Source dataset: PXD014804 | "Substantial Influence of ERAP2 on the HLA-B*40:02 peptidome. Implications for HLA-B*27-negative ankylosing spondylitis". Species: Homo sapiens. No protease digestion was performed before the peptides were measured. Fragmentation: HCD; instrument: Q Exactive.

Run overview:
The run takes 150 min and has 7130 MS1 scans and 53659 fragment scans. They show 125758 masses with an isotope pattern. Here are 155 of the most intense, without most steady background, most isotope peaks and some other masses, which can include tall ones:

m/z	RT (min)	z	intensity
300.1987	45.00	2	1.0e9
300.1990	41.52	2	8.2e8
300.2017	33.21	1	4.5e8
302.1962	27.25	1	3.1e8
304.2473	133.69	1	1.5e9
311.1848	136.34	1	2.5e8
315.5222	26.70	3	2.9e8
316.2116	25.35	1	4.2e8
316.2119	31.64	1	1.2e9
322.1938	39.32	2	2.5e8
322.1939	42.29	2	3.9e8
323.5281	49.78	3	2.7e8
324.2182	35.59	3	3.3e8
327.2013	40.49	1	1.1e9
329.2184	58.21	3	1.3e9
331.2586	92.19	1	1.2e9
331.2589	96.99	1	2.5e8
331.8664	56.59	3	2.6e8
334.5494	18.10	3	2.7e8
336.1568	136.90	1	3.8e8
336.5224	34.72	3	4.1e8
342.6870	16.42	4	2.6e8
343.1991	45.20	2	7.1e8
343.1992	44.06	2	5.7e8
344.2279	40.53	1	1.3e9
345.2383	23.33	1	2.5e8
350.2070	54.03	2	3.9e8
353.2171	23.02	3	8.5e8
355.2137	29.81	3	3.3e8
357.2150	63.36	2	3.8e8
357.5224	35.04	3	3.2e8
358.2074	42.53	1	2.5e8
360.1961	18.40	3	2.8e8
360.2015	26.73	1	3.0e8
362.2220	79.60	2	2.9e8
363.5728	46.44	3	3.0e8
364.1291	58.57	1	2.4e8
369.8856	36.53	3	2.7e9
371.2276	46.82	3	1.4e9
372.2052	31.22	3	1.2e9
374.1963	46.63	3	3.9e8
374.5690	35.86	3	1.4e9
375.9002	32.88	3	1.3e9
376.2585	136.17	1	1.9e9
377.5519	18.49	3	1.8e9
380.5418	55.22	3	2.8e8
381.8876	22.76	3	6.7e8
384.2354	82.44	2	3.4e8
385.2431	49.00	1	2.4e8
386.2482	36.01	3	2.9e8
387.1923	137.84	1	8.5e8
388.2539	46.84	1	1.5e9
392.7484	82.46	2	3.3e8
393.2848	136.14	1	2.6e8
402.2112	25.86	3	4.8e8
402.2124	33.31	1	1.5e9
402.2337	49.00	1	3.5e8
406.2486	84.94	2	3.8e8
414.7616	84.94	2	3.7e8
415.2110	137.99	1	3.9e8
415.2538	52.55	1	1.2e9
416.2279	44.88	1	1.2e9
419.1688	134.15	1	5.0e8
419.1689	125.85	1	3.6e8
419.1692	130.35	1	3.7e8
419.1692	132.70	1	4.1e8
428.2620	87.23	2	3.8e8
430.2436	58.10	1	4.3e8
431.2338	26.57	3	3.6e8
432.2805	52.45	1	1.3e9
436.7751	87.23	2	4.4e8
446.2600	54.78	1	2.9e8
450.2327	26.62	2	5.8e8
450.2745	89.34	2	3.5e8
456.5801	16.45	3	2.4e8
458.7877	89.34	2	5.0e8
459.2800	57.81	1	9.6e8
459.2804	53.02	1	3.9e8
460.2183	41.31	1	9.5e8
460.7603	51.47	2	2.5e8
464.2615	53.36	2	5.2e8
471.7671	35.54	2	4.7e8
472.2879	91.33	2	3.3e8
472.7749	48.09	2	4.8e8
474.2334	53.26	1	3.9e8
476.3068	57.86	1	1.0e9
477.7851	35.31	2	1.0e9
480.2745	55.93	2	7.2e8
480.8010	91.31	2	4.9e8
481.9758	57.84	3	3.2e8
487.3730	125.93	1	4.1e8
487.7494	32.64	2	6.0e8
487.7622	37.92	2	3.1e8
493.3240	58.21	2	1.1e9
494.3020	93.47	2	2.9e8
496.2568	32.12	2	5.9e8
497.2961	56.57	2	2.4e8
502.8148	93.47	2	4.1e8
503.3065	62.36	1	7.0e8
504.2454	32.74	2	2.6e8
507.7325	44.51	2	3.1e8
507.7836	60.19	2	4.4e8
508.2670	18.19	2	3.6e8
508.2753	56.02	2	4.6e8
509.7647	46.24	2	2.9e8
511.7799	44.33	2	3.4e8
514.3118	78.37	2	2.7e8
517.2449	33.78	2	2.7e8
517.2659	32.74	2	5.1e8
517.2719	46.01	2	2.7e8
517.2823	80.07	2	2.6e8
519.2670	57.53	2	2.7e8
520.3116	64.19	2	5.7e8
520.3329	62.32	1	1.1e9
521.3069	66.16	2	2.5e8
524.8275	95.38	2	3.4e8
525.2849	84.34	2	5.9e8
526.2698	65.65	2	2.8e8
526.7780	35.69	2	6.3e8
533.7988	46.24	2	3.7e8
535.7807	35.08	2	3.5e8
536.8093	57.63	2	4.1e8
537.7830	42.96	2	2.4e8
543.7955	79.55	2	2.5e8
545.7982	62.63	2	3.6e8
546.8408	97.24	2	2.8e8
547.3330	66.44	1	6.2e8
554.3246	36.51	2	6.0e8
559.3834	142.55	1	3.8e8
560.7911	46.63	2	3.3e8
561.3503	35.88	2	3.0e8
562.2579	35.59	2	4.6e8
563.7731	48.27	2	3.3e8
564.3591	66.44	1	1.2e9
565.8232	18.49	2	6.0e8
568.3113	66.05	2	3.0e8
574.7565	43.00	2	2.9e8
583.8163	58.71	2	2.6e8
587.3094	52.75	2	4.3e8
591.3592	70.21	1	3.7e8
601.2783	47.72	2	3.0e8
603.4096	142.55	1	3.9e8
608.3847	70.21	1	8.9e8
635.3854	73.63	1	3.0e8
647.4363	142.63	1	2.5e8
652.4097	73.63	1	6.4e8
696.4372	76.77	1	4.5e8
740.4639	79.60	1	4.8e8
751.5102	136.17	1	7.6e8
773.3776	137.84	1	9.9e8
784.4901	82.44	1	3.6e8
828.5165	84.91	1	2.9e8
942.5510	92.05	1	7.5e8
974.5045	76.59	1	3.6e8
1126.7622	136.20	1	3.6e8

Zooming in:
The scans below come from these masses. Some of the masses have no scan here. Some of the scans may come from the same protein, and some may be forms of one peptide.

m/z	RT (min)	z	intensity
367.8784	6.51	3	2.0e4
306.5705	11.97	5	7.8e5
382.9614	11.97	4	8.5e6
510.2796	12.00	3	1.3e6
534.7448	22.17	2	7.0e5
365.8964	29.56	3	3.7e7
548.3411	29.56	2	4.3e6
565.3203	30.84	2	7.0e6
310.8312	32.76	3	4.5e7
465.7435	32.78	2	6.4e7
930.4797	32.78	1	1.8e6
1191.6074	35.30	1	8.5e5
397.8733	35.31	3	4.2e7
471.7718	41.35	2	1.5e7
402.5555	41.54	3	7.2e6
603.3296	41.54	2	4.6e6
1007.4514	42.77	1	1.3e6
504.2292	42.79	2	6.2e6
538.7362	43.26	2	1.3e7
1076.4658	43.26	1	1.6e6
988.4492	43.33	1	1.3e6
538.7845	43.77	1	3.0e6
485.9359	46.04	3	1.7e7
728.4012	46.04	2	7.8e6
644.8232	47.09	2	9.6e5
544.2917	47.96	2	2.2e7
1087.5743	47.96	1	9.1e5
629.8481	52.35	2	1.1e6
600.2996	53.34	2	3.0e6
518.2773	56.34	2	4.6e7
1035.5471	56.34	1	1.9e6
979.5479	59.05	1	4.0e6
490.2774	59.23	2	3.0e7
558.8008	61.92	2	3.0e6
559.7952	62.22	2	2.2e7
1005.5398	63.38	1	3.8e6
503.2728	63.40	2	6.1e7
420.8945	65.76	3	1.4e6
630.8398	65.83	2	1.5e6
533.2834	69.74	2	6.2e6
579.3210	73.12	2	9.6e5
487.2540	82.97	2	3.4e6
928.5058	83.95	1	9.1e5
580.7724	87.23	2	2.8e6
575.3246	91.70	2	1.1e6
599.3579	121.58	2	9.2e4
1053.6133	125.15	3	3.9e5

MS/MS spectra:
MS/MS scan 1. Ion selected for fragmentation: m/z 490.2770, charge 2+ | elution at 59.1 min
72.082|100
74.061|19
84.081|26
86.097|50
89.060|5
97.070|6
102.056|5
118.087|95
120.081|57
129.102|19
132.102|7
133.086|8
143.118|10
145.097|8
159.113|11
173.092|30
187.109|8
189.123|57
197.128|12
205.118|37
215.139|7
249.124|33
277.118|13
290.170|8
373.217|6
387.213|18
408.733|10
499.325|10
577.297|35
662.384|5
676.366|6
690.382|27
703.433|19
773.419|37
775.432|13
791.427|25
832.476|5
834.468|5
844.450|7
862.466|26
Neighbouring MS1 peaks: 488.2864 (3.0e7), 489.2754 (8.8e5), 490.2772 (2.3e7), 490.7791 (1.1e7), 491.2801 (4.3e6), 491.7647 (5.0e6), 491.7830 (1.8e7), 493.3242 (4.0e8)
Peak assignments: 118.087: y1 | 189.123: y2 | 290.170: y3 | 577.297: b5 | 690.382: b6 | 791.427: b7 | 862.466: b8 | 773.419: b7-H2O | 387.213: b7-H2O^2 | 844.450: b8-H2O | 662.384: a6 | 834.468: a8 | 145.097: internal-TA-CO | 173.092: internal-TA | 197.128: internal-LT-H2O | 215.139: internal-LT | 72.082: Imm-V | 74.061: Imm-T | 84.081: Imm-K-NH3 | 86.097: Imm-L/I | 102.056: Imm-E
Candidate sequences:
1) KEGYVLTAV - 99%
From: BOS complex subunit NOMO1 (NOMO1, Q15155) (or a close relative)

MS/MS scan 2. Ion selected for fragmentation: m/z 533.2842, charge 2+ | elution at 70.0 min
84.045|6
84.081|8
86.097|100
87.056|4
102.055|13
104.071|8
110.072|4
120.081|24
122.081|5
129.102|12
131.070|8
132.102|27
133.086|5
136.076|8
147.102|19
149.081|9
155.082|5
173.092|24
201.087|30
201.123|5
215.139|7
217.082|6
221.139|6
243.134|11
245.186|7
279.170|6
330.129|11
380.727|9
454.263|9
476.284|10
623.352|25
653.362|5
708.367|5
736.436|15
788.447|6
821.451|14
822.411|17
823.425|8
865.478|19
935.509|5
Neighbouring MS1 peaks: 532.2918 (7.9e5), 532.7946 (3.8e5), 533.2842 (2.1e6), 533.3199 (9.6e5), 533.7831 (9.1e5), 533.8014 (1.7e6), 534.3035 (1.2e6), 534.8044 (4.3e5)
Peak assignments: 132.102: y1 | 476.284: y4 | 623.352: y5 | 736.436: y6 | 865.478: y7 | 201.087: b2 | 330.129: b3 | 201.123: y2-H2O | 173.092: a2 | 215.139: internal-EL-CO | 243.134: internal-EL | 84.045: Imm-E-H2O | 86.097: Imm-L/I | 102.055: Imm-E | 120.081: Imm-F
Candidate sequences:
1) AEELFTRSL - 99%
From: AMP deaminase 2 (AMPD2, Q01433)

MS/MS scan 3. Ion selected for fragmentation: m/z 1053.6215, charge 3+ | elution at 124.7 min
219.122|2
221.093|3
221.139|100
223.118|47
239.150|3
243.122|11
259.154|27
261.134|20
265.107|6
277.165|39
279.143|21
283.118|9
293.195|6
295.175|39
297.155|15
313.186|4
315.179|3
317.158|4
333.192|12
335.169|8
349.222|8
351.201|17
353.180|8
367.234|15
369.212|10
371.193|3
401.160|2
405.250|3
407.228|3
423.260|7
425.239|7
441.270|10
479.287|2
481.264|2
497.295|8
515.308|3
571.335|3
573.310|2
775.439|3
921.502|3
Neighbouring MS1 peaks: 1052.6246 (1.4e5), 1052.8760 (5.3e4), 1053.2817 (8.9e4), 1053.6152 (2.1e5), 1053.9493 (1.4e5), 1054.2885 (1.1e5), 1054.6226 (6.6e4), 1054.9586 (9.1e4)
Peak assignments: no ion series assigned
Candidate sequences: no peptide assigned

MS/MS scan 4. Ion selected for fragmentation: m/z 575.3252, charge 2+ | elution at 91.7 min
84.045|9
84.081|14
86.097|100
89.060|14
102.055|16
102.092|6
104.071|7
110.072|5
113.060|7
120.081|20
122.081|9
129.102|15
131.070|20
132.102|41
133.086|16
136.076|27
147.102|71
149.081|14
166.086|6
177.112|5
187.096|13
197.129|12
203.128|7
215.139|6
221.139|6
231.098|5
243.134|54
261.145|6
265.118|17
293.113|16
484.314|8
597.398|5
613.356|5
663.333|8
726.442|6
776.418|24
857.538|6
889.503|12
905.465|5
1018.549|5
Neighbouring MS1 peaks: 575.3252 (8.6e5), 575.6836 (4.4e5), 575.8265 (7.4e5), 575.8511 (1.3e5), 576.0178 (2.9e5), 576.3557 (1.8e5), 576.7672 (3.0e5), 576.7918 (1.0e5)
Peak assignments: 132.102: y1 | 261.145: y2 | 857.538: y7 | 293.113: b2 | 663.333: b5 | 776.418: b6 | 889.503: b7 | 1018.549: b8 | 243.134: y2-H2O | 726.442: y6-H2O | 265.118: a2 | 484.314: internal-LKEI | 84.045: Imm-E-H2O | 84.081: Imm-K-NH3 | 86.097: Imm-L/I | 102.055: Imm-E | 136.076: Imm-Y
Candidate sequences:
1) YELKEIIEL - 99%
From: Guanine nucleotide exchange factor VAV2 (VAV2, P52735)

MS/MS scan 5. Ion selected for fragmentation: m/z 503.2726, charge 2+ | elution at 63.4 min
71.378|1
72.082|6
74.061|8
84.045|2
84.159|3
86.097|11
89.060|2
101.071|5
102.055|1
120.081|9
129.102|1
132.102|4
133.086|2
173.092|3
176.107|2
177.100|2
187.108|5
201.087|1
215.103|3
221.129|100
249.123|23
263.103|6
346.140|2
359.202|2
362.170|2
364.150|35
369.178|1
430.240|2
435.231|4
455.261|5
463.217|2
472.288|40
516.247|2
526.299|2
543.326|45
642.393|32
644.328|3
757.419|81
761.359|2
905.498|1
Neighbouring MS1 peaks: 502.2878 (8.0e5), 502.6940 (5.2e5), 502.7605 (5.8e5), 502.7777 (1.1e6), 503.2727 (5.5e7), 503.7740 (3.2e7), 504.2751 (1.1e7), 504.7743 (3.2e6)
Peak assignments: 132.102: y1 | 472.288: y4 | 543.326: y5 | 642.393: y6 | 757.419: y7 | 249.123: b2 | 364.150: b3 | 463.217: b4 | 455.261: y4-NH3 | 526.299: y5-NH3 | 346.140: b3-H2O | 516.247: b5-H2O | 74.061: a1 | 221.129: a2 | 187.108: internal-DV-CO | 215.103: internal-DV | 263.103: internal-FD | 362.170: internal-FDV | 72.082: Imm-V | 86.097: Imm-L/I | 120.081: Imm-F
Candidate sequences:
1) TFDVAPSRL - 99%
From: BOS complex subunit NOMO1 (NOMO1, Q15155) (or a close relative)

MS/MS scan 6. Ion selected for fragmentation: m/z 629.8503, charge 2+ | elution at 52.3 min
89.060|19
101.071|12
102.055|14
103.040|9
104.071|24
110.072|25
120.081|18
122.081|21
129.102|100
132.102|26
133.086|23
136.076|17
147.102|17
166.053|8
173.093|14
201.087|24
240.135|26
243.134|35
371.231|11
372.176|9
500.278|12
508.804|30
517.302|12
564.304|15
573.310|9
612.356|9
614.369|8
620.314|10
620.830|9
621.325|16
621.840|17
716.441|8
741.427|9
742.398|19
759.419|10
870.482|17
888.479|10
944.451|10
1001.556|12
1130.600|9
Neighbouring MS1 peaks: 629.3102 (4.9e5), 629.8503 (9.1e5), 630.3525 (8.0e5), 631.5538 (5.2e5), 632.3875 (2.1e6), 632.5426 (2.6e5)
Peak assignments: 132.102: y1 | 517.302: y4 | 759.419: y6 | 888.479: y7 | 1001.556: y8 | 1130.600: y9 | 371.231: b3 | 500.278: b4 | 742.398: b6 | 870.482: b7 | 564.304: b9^2 | 243.134: y2-H2O | 372.176: y3-NH3 | 741.427: y6-H2O | 240.135: b2-H2O | 621.325: parent-NH3^2 | 101.071: Imm-Q | 102.055: Imm-E
Candidate sequences:
1) KEIEELKQEL - 99%
From: Aminoacyl tRNA synthase complex-interacting multifunctional protein 1 (AIMP1, Q12904)

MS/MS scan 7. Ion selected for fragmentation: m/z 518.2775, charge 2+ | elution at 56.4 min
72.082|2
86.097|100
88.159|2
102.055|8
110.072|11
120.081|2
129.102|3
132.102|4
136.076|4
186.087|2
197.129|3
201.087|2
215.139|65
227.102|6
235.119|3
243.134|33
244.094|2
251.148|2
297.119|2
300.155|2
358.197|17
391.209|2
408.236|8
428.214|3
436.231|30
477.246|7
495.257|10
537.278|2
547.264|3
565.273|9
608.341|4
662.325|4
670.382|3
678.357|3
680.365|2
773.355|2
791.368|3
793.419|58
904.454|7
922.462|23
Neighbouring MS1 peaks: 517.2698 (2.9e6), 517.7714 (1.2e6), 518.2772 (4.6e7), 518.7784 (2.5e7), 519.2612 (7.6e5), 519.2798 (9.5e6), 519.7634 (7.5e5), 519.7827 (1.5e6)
Peak assignments: 132.102: y1 | 358.197: y3 | 495.257: y4 | 608.341: y5 | 793.419: y7 | 922.462: y8 | 243.134: b2 | 300.155: b3 | 428.214: b4 | 678.357: b6 | 904.454: b8 | 477.246: y4-H2O | 215.139: a2 | 186.087: internal-GQ | 227.102: internal-PE | 235.119: internal-HP | 251.148: internal-IH | 436.231: internal-GQIH | 86.097: Imm-L/I | 102.055: Imm-E | 110.072: Imm-H
Candidate sequences:
1) LEGQIHPEL - 99%
From: BOS complex subunit NOMO1 (NOMO1, Q15155) (or a close relative)

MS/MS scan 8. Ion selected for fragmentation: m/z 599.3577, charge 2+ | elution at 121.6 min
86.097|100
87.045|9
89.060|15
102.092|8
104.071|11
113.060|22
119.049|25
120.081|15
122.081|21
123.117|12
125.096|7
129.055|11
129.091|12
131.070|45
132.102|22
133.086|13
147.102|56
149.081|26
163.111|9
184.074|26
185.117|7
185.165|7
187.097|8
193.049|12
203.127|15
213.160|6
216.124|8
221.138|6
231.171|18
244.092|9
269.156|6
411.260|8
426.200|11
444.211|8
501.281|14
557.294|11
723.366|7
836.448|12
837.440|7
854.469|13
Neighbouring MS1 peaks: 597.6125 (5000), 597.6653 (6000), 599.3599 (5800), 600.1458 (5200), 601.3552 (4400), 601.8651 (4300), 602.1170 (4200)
Peak assignments: 132.102: y1 | 231.171: y2 | 244.092: b2 | 444.211: b4 | 557.294: b5 | 854.469: b8 | 213.160: y2-H2O | 426.200: b4-H2O | 723.366: b7-H2O | 836.448: b8-H2O | 837.440: b8-NH3 | 411.260: internal-SLLP | 86.097: Imm-L/I
Candidate sequences:
1) NESLLPSILVL - 99%
From: Coatomer subunit gamma-2 (COPG2, Q9UBF2)

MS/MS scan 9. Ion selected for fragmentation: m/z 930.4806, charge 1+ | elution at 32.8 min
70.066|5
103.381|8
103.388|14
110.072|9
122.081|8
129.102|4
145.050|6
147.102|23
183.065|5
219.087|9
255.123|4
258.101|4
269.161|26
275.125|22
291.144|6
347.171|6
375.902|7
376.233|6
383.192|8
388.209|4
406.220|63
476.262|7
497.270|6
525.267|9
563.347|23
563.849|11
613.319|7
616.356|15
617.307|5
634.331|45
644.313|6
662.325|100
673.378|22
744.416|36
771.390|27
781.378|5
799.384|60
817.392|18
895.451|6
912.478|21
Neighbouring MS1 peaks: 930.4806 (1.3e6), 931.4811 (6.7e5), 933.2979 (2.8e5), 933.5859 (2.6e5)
Peak assignments: 269.161: y2 | 406.220: y3 | 616.356: y5 | 673.378: y6 | 744.416: y7 | 525.267: b6 | 662.325: b7 | 799.384: b8 | 388.209: y3-H2O | 644.313: b7-H2O | 781.378: b8-H2O | 497.270: a6 | 634.331: a7 | 771.390: a8 | 275.125: internal-HH | 70.066: Imm-P | 110.072: Imm-H
Candidate sequences:
1) GEAGPIHHL - 99%
From: AMP deaminase 2 (AMPD2, Q01433)

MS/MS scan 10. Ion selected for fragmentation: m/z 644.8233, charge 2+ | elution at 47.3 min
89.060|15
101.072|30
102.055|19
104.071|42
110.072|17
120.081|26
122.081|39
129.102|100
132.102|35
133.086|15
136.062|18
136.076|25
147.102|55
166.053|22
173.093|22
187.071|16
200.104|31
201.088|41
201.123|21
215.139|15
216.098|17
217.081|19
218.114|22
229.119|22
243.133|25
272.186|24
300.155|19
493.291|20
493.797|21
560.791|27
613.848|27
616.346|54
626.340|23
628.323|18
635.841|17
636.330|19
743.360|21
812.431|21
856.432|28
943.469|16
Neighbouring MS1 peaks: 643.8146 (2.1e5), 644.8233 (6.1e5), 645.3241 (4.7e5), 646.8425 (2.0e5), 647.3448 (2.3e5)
Peak assignments: 218.114: y2 | 187.071: b2 | 628.323: b6 | 743.360: b7 | 856.432: b8 | 943.469: b9 | 200.104: y2-H2O | 201.088: y2-NH3 | 101.072: Imm-Q | 102.055: Imm-E
Candidate sequences:
1) GEAKIEDLSQQA - 99%
From: Nascent polypeptide-associated complex subunit alpha (NACA, Q13765)

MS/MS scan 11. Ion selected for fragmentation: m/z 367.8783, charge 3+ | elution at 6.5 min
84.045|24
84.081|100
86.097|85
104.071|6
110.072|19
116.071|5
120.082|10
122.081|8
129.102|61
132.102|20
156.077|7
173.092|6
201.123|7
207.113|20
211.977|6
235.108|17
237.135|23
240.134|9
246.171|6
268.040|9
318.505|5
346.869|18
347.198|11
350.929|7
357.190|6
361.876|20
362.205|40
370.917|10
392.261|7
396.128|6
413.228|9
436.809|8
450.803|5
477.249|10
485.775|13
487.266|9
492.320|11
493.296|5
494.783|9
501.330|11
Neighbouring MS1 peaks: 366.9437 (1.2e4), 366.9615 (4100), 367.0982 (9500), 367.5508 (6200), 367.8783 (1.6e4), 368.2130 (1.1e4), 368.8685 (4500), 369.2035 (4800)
Peak assignments: no ion series assigned
Candidate sequences: no reliable match

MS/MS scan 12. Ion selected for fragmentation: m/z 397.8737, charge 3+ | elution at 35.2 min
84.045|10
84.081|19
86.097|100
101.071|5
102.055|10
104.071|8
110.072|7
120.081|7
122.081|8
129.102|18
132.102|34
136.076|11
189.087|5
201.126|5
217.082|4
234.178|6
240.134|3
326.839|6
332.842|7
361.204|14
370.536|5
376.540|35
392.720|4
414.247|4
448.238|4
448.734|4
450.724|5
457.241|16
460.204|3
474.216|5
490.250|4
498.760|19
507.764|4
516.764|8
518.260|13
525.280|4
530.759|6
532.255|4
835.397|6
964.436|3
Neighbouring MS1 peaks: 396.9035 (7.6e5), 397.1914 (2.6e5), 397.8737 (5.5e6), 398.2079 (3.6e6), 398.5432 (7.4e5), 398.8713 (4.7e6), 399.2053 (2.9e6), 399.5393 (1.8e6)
Peak assignments: 132.102: y1 | 217.082: b2 | 460.204: b4 | 474.216: b8^2 | 530.759: b9^2 | 189.087: a2 | 84.045: Imm-E-H2O | 84.081: Imm-K-NH3 | 86.097: Imm-L/I | 102.055: Imm-E
Candidate sequences:
1) SEKDTKEEIL - 85%
2) REKLQEEM[Oxidation]L - 10%
The evidence is split between these peptides.
From: Centrin-1 (CETN1, Q12798) (or a close relative)

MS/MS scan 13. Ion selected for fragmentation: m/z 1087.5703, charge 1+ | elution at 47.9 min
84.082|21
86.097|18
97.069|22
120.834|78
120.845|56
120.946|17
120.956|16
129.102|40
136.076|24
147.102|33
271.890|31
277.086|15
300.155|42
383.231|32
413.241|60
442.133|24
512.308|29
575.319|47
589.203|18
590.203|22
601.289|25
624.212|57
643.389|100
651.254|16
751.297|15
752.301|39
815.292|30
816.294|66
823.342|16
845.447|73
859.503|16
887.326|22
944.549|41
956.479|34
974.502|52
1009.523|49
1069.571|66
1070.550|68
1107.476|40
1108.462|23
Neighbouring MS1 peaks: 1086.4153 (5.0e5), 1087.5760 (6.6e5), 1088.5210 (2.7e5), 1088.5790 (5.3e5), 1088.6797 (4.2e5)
Peak assignments: 643.389: y5 | 845.447: y7 | 601.289: b5 | 956.479: b8 | 1069.571: parent-H2O | 1070.550: parent-NH3 | 86.097: Imm-L/I
Candidate sequences:
1) IESDRQNLL - 99%
From: Borealin (CDCA8, Q53HL2)

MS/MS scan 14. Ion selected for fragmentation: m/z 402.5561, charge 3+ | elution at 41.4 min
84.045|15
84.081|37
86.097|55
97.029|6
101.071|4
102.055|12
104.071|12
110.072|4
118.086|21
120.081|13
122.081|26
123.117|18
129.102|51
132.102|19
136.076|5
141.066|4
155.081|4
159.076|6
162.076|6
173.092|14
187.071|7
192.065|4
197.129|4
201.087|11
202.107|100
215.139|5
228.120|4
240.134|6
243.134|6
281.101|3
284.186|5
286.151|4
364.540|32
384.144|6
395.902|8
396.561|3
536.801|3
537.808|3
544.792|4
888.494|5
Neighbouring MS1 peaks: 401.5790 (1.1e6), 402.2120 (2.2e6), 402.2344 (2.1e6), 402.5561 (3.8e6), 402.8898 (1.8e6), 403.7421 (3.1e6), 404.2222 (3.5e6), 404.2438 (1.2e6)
Peak assignments: 118.086: y1 | 201.087: b2 | 888.494: b8 | 544.792: b10^2 | 173.092: a2 | 84.045: Imm-E-H2O | 84.081: Imm-K-NH3 | 101.071: Imm-Q | 102.055: Imm-E | 120.081: Imm-F
Candidate sequences:
1) AEKFKVQGEAV - 90%
From: Nascent polypeptide-associated complex subunit alpha (NACA, Q13765) (or a close relative)

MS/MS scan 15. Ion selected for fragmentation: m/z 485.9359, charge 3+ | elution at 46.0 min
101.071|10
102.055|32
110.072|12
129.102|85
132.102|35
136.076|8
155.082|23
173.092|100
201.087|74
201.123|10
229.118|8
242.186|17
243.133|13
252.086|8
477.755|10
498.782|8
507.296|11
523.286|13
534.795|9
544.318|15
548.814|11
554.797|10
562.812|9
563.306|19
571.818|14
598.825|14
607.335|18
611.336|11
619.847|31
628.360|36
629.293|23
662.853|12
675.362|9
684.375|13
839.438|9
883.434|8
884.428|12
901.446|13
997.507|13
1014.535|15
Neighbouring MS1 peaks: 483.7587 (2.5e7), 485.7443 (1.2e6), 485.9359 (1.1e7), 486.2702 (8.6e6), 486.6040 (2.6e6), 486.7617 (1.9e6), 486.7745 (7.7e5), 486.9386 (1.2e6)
Peak assignments: 132.102: y1 | 544.318: y4 | 901.446: y7 | 1014.535: y8 | 571.818: y9^2 | 628.360: y10^2 | 201.087: b2 | 534.795: b9^2 | 598.825: b10^2 | 662.853: b11^2 | 243.133: y2-NH3 | 883.434: y7-H2O | 884.428: y7-NH3 | 997.507: y8-NH3 | 562.812: y9-H2O^2 | 563.306: y9-NH3^2 | 619.847: y10-NH3^2 | 684.375: y11-NH3^2 | 173.092: a2 | 201.123: internal-ID-CO | 229.118: internal-ID | 242.186: internal-LK | 101.071: Imm-Q | 102.055: Imm-E
Candidate sequences:
1) AELKIDNQRQQL - 99%
From: Tropomodulin-3 (TMOD3, Q9NYL9)

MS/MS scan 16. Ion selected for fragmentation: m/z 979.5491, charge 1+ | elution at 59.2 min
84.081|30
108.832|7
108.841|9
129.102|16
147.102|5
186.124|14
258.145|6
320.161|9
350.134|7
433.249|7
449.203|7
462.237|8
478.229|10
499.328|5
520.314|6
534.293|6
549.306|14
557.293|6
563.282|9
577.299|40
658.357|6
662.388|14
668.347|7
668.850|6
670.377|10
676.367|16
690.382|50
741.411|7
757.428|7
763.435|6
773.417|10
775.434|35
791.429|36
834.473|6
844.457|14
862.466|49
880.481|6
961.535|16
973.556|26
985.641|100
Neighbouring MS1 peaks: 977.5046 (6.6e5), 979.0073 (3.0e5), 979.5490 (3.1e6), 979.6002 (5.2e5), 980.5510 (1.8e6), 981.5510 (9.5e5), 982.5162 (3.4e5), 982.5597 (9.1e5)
Same neutral mass as scan 1, at another charge and at about the same time. Recurring here: scan 1's b5, b6, b7 and b8.
Peak assignments: 258.145: b2 | 478.229: b4 | 577.299: b5 | 690.382: b6 | 791.429: b7 | 862.466: b8 | 773.417: b7-H2O | 844.457: b8-H2O | 549.306: a5 | 662.388: a6 | 763.435: a7 | 834.473: a8 | 961.535: parent-H2O | 320.161: internal-GYV | 350.134: internal-EGY | 449.203: internal-EGYV | 84.081: Imm-K-NH3
Candidate sequences:
1) KEGYVLTAV - 99%
From: BOS complex subunit NOMO1 (NOMO1, Q15155) (or a close relative)

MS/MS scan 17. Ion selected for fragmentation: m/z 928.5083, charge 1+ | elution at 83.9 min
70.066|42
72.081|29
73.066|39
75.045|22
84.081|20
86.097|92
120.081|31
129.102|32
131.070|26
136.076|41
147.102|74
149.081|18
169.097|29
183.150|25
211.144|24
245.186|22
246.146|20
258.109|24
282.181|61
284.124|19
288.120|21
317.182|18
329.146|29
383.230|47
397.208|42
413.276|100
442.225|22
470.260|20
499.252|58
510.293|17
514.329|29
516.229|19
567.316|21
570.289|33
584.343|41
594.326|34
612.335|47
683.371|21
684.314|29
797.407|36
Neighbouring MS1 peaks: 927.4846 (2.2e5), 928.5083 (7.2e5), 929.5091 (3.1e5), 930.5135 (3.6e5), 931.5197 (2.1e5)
Peak assignments: 246.146: y2 | 317.182: y3 | 258.109: b3 | 329.146: b4 | 442.225: b5 | 499.252: b6 | 612.335: b7 | 683.371: b8 | 797.407: b9 | 470.260: y5-NH3 | 594.326: b7-H2O | 584.343: a7 | 86.097: Imm-L/I
Candidate sequences:
1) GEAALGIANL - 99%
From: NAD-dependent malic enzyme, mitochondrial (ME2, P23368)

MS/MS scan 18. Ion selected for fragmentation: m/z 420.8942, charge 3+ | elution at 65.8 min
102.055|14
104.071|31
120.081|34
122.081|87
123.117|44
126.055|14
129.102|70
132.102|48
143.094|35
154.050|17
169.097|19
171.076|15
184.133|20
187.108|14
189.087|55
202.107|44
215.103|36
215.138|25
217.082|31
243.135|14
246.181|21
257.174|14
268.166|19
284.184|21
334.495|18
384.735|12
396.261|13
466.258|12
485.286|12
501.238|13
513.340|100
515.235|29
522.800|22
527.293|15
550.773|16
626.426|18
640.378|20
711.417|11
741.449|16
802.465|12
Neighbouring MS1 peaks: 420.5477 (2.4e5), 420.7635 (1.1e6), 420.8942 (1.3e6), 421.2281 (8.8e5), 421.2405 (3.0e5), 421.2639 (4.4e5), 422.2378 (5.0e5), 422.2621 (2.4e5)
Peak assignments: 132.102: y1 | 802.465: y7 | 466.258: y8^2 | 522.800: y9^2 | 217.082: b2 | 501.238: b9^2 | 189.087: a2 | 102.055: Imm-E
Candidate sequences:
1) SELEDLKDAKL - 99%
From: SWI/SNF-related matrix-associated actin-dependent regulator of chromatin subfamily A containing DEAD/H box 1 (SMARCAD1, Q9H4L7)

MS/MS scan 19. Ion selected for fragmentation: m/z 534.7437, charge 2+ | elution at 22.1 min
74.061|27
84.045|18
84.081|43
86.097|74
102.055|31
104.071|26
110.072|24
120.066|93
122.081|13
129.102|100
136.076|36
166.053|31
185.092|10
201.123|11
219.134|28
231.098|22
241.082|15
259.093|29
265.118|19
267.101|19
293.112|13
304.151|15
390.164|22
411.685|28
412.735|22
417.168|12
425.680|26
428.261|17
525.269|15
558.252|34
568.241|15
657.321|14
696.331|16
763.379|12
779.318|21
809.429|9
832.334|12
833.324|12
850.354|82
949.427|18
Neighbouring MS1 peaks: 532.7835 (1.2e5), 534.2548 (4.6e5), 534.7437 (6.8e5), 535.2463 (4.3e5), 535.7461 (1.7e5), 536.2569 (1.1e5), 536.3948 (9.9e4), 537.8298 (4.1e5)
Peak assignments: 120.066: y1 | 219.134: y2 | 293.112: b2 | 779.318: b6 | 390.164: b6^2 | 850.354: b7 | 425.680: b7^2 | 949.427: b8 | 102.055: y1-H2O | 201.123: y2-H2O | 833.324: b7-NH3 | 417.168: b7-NH3^2 | 265.118: a2 | 74.061: Imm-T | 84.045: Imm-E-H2O | 84.081: Imm-K-NH3 | 136.076: Imm-Y
Candidate sequences:
1) YEKENDAVT - 98%
From: Vacuolar protein sorting-associated protein 35 (VPS35, Q96QK1)

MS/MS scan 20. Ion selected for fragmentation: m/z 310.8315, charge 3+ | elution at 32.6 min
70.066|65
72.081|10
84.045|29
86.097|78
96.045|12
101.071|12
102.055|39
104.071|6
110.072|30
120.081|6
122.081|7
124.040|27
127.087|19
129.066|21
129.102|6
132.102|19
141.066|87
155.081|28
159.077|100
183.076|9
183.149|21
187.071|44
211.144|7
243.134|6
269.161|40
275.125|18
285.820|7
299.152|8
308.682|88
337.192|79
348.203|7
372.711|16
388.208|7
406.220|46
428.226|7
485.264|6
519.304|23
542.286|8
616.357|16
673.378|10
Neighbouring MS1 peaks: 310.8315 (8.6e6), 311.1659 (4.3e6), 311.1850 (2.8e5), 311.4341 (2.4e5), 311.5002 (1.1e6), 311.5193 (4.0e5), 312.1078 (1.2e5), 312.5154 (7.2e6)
The same neutral mass as scan 9, at another charge and at about the same time. Recurring here: that scan's y2, y3, y5 and y6.
Peak assignments: 132.102: y1 | 269.161: y2 | 406.220: y3 | 519.304: y4 | 616.357: y5 | 308.682: y5^2 | 673.378: y6 | 337.192: y6^2 | 372.711: y7^2 | 187.071: b2 | 388.208: y3-H2O | 428.226: y8-H2O^2 | 159.077: a2 | 101.071: internal-AG-CO | 127.087: internal-GP-CO | 129.066: internal-AG | 155.081: internal-GP | 183.149: internal-PI-CO | 211.144: internal-PI | 275.125: internal-HH | 348.203: internal-PIH | 485.264: internal-PIHH | 70.066: Imm-P | 84.045: Imm-E-H2O | 86.097: Imm-L/I | 102.055: Imm-E | 110.072: Imm-H
Candidate sequences:
1) GEAGPIHHL - 99%
From: AMP deaminase 2 (AMPD2, Q01433)

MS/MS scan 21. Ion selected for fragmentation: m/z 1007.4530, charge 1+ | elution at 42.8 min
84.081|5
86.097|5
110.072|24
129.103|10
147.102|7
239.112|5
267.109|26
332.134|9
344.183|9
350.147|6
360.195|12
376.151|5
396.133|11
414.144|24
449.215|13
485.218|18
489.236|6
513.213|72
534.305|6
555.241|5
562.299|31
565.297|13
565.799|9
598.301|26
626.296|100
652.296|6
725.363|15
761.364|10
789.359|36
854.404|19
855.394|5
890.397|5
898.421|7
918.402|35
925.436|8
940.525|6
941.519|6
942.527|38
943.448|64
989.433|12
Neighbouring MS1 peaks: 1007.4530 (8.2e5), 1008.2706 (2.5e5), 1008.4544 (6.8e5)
Peak assignments: 267.109: b2 | 414.144: b3 | 513.213: b4 | 626.296: b5 | 789.359: b6 | 918.402: b7 | 350.147: b3-CH4SO | 449.215: b4-CH4SO | 562.299: b5-CH4SO | 725.363: b6-CH4SO | 854.404: b7-CH4SO | 239.112: a2 | 485.218: a4 | 598.301: a5 | 761.364: a6 | 943.448: parent-CH4SO | 989.433: parent-H2O | 360.195: internal-M[Oxidation]VI | 376.151: internal-EM[Oxidation]V | 489.236: internal-EM[Oxidation]VI | 86.097: Imm-L/I | 110.072: Imm-H
Candidate sequences:
1) HEM[Oxidation]VIYEA - 99%
From: Coatomer subunit gamma-2 (COPG2, Q9UBF2)

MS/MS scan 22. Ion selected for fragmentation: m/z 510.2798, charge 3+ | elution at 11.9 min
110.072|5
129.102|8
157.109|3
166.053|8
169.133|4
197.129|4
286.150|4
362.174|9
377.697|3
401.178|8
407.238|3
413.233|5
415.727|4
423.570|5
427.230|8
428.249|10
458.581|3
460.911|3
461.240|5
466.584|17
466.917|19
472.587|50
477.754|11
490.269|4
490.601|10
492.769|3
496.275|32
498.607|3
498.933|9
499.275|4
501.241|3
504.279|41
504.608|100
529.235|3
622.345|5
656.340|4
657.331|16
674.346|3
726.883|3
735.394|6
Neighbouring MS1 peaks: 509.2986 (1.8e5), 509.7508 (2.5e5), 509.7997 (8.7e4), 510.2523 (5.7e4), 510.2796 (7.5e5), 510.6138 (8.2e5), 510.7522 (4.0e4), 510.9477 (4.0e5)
Peak assignments: 674.346: y5 | 415.727: y6^2 | 622.345: y9^2 | 286.150: b2 | 428.249: b6^2 | 492.769: b7^2 | 656.340: y5-H2O | 504.279: parent-H2O^3 | 504.608: parent-NH3^3
Candidate sequences:
1) REKRERERQEL - 85%
From: Vacuolar protein sorting-associated protein 35 (VPS35, Q96QK1)
Probable second peptide in the scan: REDQKPVM[Oxidation] (2+), giving 166.053: y1 | 362.174: y3 | 401.178: b3 | 490.269: y4 | 529.235: b4 | 657.331: b5

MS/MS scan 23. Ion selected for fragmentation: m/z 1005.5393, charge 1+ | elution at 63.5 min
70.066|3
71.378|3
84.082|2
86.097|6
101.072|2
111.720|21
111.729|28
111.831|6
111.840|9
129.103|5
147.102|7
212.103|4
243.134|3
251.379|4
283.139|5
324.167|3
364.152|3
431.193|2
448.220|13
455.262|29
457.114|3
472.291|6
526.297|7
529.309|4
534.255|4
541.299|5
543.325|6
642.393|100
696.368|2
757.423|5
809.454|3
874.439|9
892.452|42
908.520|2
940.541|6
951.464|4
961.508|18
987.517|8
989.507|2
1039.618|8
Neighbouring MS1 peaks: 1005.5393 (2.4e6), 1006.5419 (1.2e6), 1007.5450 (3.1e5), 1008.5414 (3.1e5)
The same neutral mass as scan 5, in a different charge state and at about the same time. Shared peaks include that scan's b3, y4, y5, y6 and y7.
Peak assignments: 472.291: y4 | 543.325: y5 | 642.393: y6 | 757.423: y7 | 364.152: b3 | 534.255: b5 | 874.439: b8 | 455.262: y4-NH3 | 526.297: y5-NH3 | 987.517: parent-H2O | 70.066: Imm-P | 86.097: Imm-L/I
Candidate sequences:
1) TFDVAPSRL - 99%
From: BOS complex subunit NOMO1 (NOMO1, Q15155) (or a close relative)

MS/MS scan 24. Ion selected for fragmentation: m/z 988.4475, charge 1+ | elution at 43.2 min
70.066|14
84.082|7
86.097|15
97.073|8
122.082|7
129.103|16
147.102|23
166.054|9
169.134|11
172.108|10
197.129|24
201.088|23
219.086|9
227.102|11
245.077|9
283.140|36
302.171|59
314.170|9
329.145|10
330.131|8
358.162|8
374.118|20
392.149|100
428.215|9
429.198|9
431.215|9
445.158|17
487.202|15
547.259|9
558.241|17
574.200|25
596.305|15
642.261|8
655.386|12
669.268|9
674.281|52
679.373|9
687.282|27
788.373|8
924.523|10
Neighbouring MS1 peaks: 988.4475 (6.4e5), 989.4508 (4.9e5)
Peak assignments: 302.171: y3 | 431.215: y4 | 788.373: y7 | 201.088: b2 | 314.170: b3 | 429.198: b4 | 558.241: b5 | 687.282: b6 | 669.268: b6-H2O | 358.162: internal-EID | 374.118: internal-DEE | 487.202: internal-EIDE | 70.066: Imm-P | 86.097: Imm-L/I
Candidate sequences:
1) AEIDEEPVS - 99%
From: Nascent polypeptide-associated complex subunit alpha (NACA, Q13765) (or a close relative)

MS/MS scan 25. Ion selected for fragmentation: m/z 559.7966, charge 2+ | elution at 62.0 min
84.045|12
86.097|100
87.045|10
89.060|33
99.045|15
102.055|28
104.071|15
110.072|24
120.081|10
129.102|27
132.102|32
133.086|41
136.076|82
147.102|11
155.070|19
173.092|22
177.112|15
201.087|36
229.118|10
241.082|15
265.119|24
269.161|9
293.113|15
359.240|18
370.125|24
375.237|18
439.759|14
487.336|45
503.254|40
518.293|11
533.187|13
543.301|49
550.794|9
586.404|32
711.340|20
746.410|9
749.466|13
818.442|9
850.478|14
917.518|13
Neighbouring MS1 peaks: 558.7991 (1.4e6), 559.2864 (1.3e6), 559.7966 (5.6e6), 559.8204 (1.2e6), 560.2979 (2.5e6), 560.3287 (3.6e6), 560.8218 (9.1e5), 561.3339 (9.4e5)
Peak assignments: 132.102: y1 | 359.240: y3 | 487.336: y4 | 586.404: y5 | 749.466: y6 | 375.237: y6^2 | 439.759: y7^2 | 241.082: b2 | 370.125: b3 | 533.187: b4 | 84.045: a1 | 550.794: parent-H2O^2 | 265.119: internal-EY-CO | 293.113: internal-EY | 86.097: Imm-L/I | 102.055: Imm-E | 136.076: Imm-Y
Candidate sequences:
1) [Gln->pyro-Glu]-QEEYVKRAL - 99%
From: Fructose-bisphosphate aldolase A (ALDOA, P04075)

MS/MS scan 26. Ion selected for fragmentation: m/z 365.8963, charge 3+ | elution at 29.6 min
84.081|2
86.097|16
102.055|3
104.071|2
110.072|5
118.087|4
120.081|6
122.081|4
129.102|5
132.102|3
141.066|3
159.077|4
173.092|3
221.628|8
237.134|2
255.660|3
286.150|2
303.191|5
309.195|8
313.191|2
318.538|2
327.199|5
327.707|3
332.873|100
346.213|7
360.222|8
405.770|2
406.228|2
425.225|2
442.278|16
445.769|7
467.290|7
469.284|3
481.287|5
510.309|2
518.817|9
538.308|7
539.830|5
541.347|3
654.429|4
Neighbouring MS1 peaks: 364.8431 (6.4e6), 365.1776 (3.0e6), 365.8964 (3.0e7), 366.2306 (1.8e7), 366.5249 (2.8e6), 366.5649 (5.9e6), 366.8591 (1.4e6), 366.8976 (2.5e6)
Peak assignments: 118.087: y1 | 442.278: y4 | 541.347: y5 | 654.429: y6 | 405.770: y7^2 | 286.150: b2 | 221.628: b3^2 | 327.707: b5^2 | 425.225: b3-NH3 | 538.308: b4-NH3 | 445.769: b7-NH3^2 | 481.287: b8-NH3^2 | 360.222: parent-NH3^3 | 86.097: Imm-L/I | 102.055: Imm-E
Candidate sequences:
1) RERIVPRAV - 99%
From: Nucleosome assembly protein 1-like 4 (NAP1L4, Q99733)

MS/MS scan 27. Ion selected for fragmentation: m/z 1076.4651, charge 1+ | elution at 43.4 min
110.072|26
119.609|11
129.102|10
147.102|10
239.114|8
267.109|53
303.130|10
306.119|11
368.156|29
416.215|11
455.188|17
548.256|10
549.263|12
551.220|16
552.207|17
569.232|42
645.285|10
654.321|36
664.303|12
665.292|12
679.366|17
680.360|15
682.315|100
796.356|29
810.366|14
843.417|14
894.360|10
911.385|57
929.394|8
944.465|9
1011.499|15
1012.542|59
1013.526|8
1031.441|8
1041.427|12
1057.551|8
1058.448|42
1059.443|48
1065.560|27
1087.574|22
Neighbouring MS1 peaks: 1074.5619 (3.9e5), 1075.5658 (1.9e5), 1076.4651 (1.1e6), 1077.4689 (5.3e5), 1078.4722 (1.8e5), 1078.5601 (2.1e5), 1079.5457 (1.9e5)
Peak assignments: 810.366: y7 | 267.109: b2 | 368.156: b3 | 455.188: b4 | 569.232: b5 | 682.315: b6 | 796.356: b7 | 911.385: b8 | 551.220: b5-H2O | 552.207: b5-NH3 | 664.303: b6-H2O | 665.292: b6-NH3 | 894.360: b8-NH3 | 239.114: a2 | 654.321: a6 | 1058.448: parent-H2O | 1059.443: parent-NH3 | 303.130: internal-TSN | 416.215: internal-TSNI | 110.072: Imm-H
Candidate sequences:
1) HETSNINDF - 99%
From: Glutamine synthetase (GLUL, P15104)

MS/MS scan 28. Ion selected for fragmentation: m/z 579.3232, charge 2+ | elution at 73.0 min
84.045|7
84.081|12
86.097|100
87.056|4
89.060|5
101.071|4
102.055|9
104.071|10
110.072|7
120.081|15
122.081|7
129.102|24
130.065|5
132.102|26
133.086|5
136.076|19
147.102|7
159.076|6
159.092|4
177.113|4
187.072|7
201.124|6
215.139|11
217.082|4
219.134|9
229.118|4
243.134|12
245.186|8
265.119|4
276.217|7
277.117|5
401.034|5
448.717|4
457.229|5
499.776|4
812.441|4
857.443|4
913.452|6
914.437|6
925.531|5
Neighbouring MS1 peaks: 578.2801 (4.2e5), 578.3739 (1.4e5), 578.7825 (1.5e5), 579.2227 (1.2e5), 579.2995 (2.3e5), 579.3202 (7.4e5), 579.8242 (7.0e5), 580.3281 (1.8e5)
Peak assignments: 132.102: y1 | 245.186: y2 | 243.134: b2 | 913.452: b7 | 457.229: b7^2 | 448.717: b7-NH3^2 | 215.139: a2 | 84.045: Imm-E-H2O | 84.081: Imm-K-NH3 | 86.097: Imm-L/I | 87.056: Imm-N | 101.071: Imm-Q | 102.055: Imm-E | 159.092: Imm-W
Candidate sequences:
1) LEKWQNNLL - 85%
From: Small ribosomal subunit protein uS8 (RPS15A, P62244)

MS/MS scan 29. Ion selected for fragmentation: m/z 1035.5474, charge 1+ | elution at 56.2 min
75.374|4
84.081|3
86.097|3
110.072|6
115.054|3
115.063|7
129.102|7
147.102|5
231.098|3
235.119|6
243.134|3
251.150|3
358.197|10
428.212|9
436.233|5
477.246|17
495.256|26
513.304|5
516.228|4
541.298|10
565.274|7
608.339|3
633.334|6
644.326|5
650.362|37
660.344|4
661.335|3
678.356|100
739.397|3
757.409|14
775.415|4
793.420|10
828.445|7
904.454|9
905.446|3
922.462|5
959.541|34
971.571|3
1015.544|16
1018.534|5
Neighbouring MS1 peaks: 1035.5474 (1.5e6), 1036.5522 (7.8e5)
Same neutral mass as scan 7, in a different charge state and at about the same time. Recurring here: scan 7's b4, b6, b8, y3, y4, y5, y7 and y8.
Peak assignments: 358.197: y3 | 495.256: y4 | 608.339: y5 | 793.420: y7 | 922.462: y8 | 243.134: b2 | 428.212: b4 | 541.298: b5 | 678.356: b6 | 775.415: b7 | 904.454: b8 | 477.246: y4-H2O | 660.344: b6-H2O | 661.335: b6-NH3 | 513.304: a5 | 650.362: a6 | 235.119: internal-HP | 251.150: internal-IH | 436.233: internal-GQIH | 86.097: Imm-L/I | 110.072: Imm-H
Candidate sequences:
1) LEGQIHPEL - 99%
From: BOS complex subunit NOMO1 (NOMO1, Q15155) (or a close relative)

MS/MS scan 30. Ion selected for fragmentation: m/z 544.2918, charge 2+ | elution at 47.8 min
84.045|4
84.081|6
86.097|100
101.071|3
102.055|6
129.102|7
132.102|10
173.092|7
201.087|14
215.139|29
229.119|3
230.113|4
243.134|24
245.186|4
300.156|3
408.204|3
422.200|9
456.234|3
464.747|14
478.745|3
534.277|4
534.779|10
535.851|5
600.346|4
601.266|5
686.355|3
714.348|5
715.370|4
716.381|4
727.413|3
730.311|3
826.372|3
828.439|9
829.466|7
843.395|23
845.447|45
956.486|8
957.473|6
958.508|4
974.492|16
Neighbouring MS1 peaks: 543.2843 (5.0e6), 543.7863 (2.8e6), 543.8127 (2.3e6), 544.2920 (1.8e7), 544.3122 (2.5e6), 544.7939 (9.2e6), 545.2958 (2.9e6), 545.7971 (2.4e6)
Peak assignments: 132.102: y1 | 245.186: y2 | 845.447: y7 | 974.492: y8 | 243.134: b2 | 843.395: b7 | 422.200: b7^2 | 956.486: b8 | 478.745: b8^2 | 826.372: b7-NH3 | 215.139: a2 | 84.045: Imm-E-H2O | 86.097: Imm-L/I | 101.071: Imm-Q | 102.055: Imm-E
Candidate sequences:
1) IESDRQNLL - 98%
From: Borealin (CDCA8, Q53HL2)

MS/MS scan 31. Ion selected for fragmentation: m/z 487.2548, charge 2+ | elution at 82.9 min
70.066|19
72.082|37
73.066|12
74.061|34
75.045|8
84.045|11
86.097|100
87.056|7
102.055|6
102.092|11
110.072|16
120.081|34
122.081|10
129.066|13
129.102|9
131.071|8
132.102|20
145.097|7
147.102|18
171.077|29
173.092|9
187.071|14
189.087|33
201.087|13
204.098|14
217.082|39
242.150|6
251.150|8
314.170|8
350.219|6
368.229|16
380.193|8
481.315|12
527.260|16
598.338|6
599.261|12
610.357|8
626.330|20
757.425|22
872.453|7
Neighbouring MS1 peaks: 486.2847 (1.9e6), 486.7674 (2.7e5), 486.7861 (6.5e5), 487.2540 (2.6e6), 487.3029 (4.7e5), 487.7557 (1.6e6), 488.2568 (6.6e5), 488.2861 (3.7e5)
Peak assignments: 132.102: y1 | 368.229: y3 | 481.315: y4 | 610.357: y5 | 757.425: y6 | 872.453: y7 | 217.082: b2 | 350.219: y3-H2O | 74.061: a1 | 189.087: a2 | 251.150: internal-LH | 380.193: internal-ELH | 527.260: internal-FELH | 72.082: Imm-V | 84.045: Imm-E-H2O | 86.097: Imm-L/I | 102.055: Imm-E | 110.072: Imm-H | 120.081: Imm-F
Candidate sequences:
1) TDFELHVL - 99%
From: SWI/SNF-related matrix-associated actin-dependent regulator of chromatin subfamily A containing DEAD/H box 1 (SMARCAD1, Q9H4L7)

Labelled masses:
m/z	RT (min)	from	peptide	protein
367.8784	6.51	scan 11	unknown	-
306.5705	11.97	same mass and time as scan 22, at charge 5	REKRERERQEL	VPS35
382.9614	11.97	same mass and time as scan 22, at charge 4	REKRERERQEL	VPS35
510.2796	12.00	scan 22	REKRERERQEL	VPS35
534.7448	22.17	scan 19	YEKENDAVT	VPS35
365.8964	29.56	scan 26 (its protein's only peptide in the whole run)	RERIVPRAV	NAP1L4 (rests on one peptide)
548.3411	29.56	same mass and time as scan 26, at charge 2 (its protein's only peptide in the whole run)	RERIVPRAV	NAP1L4 (rests on one peptide)
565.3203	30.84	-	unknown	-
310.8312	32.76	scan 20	GEAGPIHHL	AMPD2
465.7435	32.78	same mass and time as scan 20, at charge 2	GEAGPIHHL	AMPD2
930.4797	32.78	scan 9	GEAGPIHHL	AMPD2
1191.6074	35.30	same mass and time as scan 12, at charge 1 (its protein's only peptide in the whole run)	SEKDTKEEIL	CETN1 (or a close relative) (rests on one peptide)
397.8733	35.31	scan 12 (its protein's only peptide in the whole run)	SEKDTKEEIL	CETN1 (or a close relative) (rests on one peptide)
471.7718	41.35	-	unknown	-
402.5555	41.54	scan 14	AEKFKVQGEAV	NACA (or a close relative)
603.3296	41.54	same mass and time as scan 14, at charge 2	AEKFKVQGEAV	NACA (or a close relative)
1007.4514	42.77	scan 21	HEM[Oxidation]VIYEA	COPG2
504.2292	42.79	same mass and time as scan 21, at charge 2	HEM[Oxidation]VIYEA	COPG2
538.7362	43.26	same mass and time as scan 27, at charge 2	HETSNINDF	GLUL
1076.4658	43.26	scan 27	HETSNINDF	GLUL
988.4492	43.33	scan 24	AEIDEEPVS	NACA (or a close relative)
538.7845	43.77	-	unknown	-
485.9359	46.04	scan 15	AELKIDNQRQQL	TMOD3
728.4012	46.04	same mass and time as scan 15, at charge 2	AELKIDNQRQQL	TMOD3
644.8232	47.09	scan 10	GEAKIEDLSQQA	NACA
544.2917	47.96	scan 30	IESDRQNLL	CDCA8
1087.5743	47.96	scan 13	IESDRQNLL	CDCA8
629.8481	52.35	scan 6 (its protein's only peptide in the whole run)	KEIEELKQEL	AIMP1 (rests on one peptide)
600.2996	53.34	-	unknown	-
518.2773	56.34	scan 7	LEGQIHPEL	NOMO1 (or a close relative)
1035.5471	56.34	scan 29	LEGQIHPEL	NOMO1 (or a close relative)
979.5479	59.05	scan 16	KEGYVLTAV	NOMO1 (or a close relative)
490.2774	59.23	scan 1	KEGYVLTAV	NOMO1 (or a close relative)
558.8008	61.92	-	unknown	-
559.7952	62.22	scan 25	[Gln->pyro-Glu]-QEEYVKRAL	ALDOA
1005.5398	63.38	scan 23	TFDVAPSRL	NOMO1 (or a close relative)
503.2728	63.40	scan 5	TFDVAPSRL	NOMO1 (or a close relative)
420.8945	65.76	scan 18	SELEDLKDAKL	SMARCAD1
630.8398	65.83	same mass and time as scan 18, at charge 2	SELEDLKDAKL	SMARCAD1
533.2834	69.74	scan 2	AEELFTRSL	AMPD2
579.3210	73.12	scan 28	LEKWQNNLL	RPS15A
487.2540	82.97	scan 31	TDFELHVL	SMARCAD1
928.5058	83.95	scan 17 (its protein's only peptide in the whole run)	GEAALGIANL	ME2 (rests on one peptide)
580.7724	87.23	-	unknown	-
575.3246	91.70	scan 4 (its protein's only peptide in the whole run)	YELKEIIEL	VAV2 (rests on one peptide)
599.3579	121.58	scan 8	NESLLPSILVL	COPG2
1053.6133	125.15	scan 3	unknown	-

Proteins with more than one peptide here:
- Scans 1, 5, 7, 16, 23 and 29: 3 peptides of BOS complex subunit NOMO1 (NOMO1, Q15155). These scans cover residues 301-309, 803-811 and 855-863 of its 1222 residues. Each could also come from a close relative.
- Scans 2, 9 and 20: 2 peptides of AMP deaminase 2 (AMPD2, Q01433). These scans cover residues 73-81 and 635-643 of its 825 residues.
- Scans 8 and 21: 2 peptides of Coatomer subunit gamma-2 (COPG2, Q9UBF2). These scans cover residues 263-270 and 502-512 of its 871 residues.
- Scans 10, 14 and 24: 3 peptides of Nascent polypeptide-associated complex subunit alpha (NACA, Q13765). These scans cover residues 57-65, 124-135 and 140-150 of its 215 residues. 2 of the peptides could also come from a close relative.
- Scans 18 and 31: 2 peptides of SWI/SNF-related matrix-associated actin-dependent regulator of chromatin subfamily A containing DEAD/H box 1 (SMARCAD1, Q9H4L7). These scans cover residues 152-162 and 826-833 of its 1026 residues.
- Scans 19 and 22: 2 peptides of Vacuolar protein sorting-associated protein 35 (VPS35, Q96QK1). These scans cover residues 206-216 and 731-739 of its 796 residues.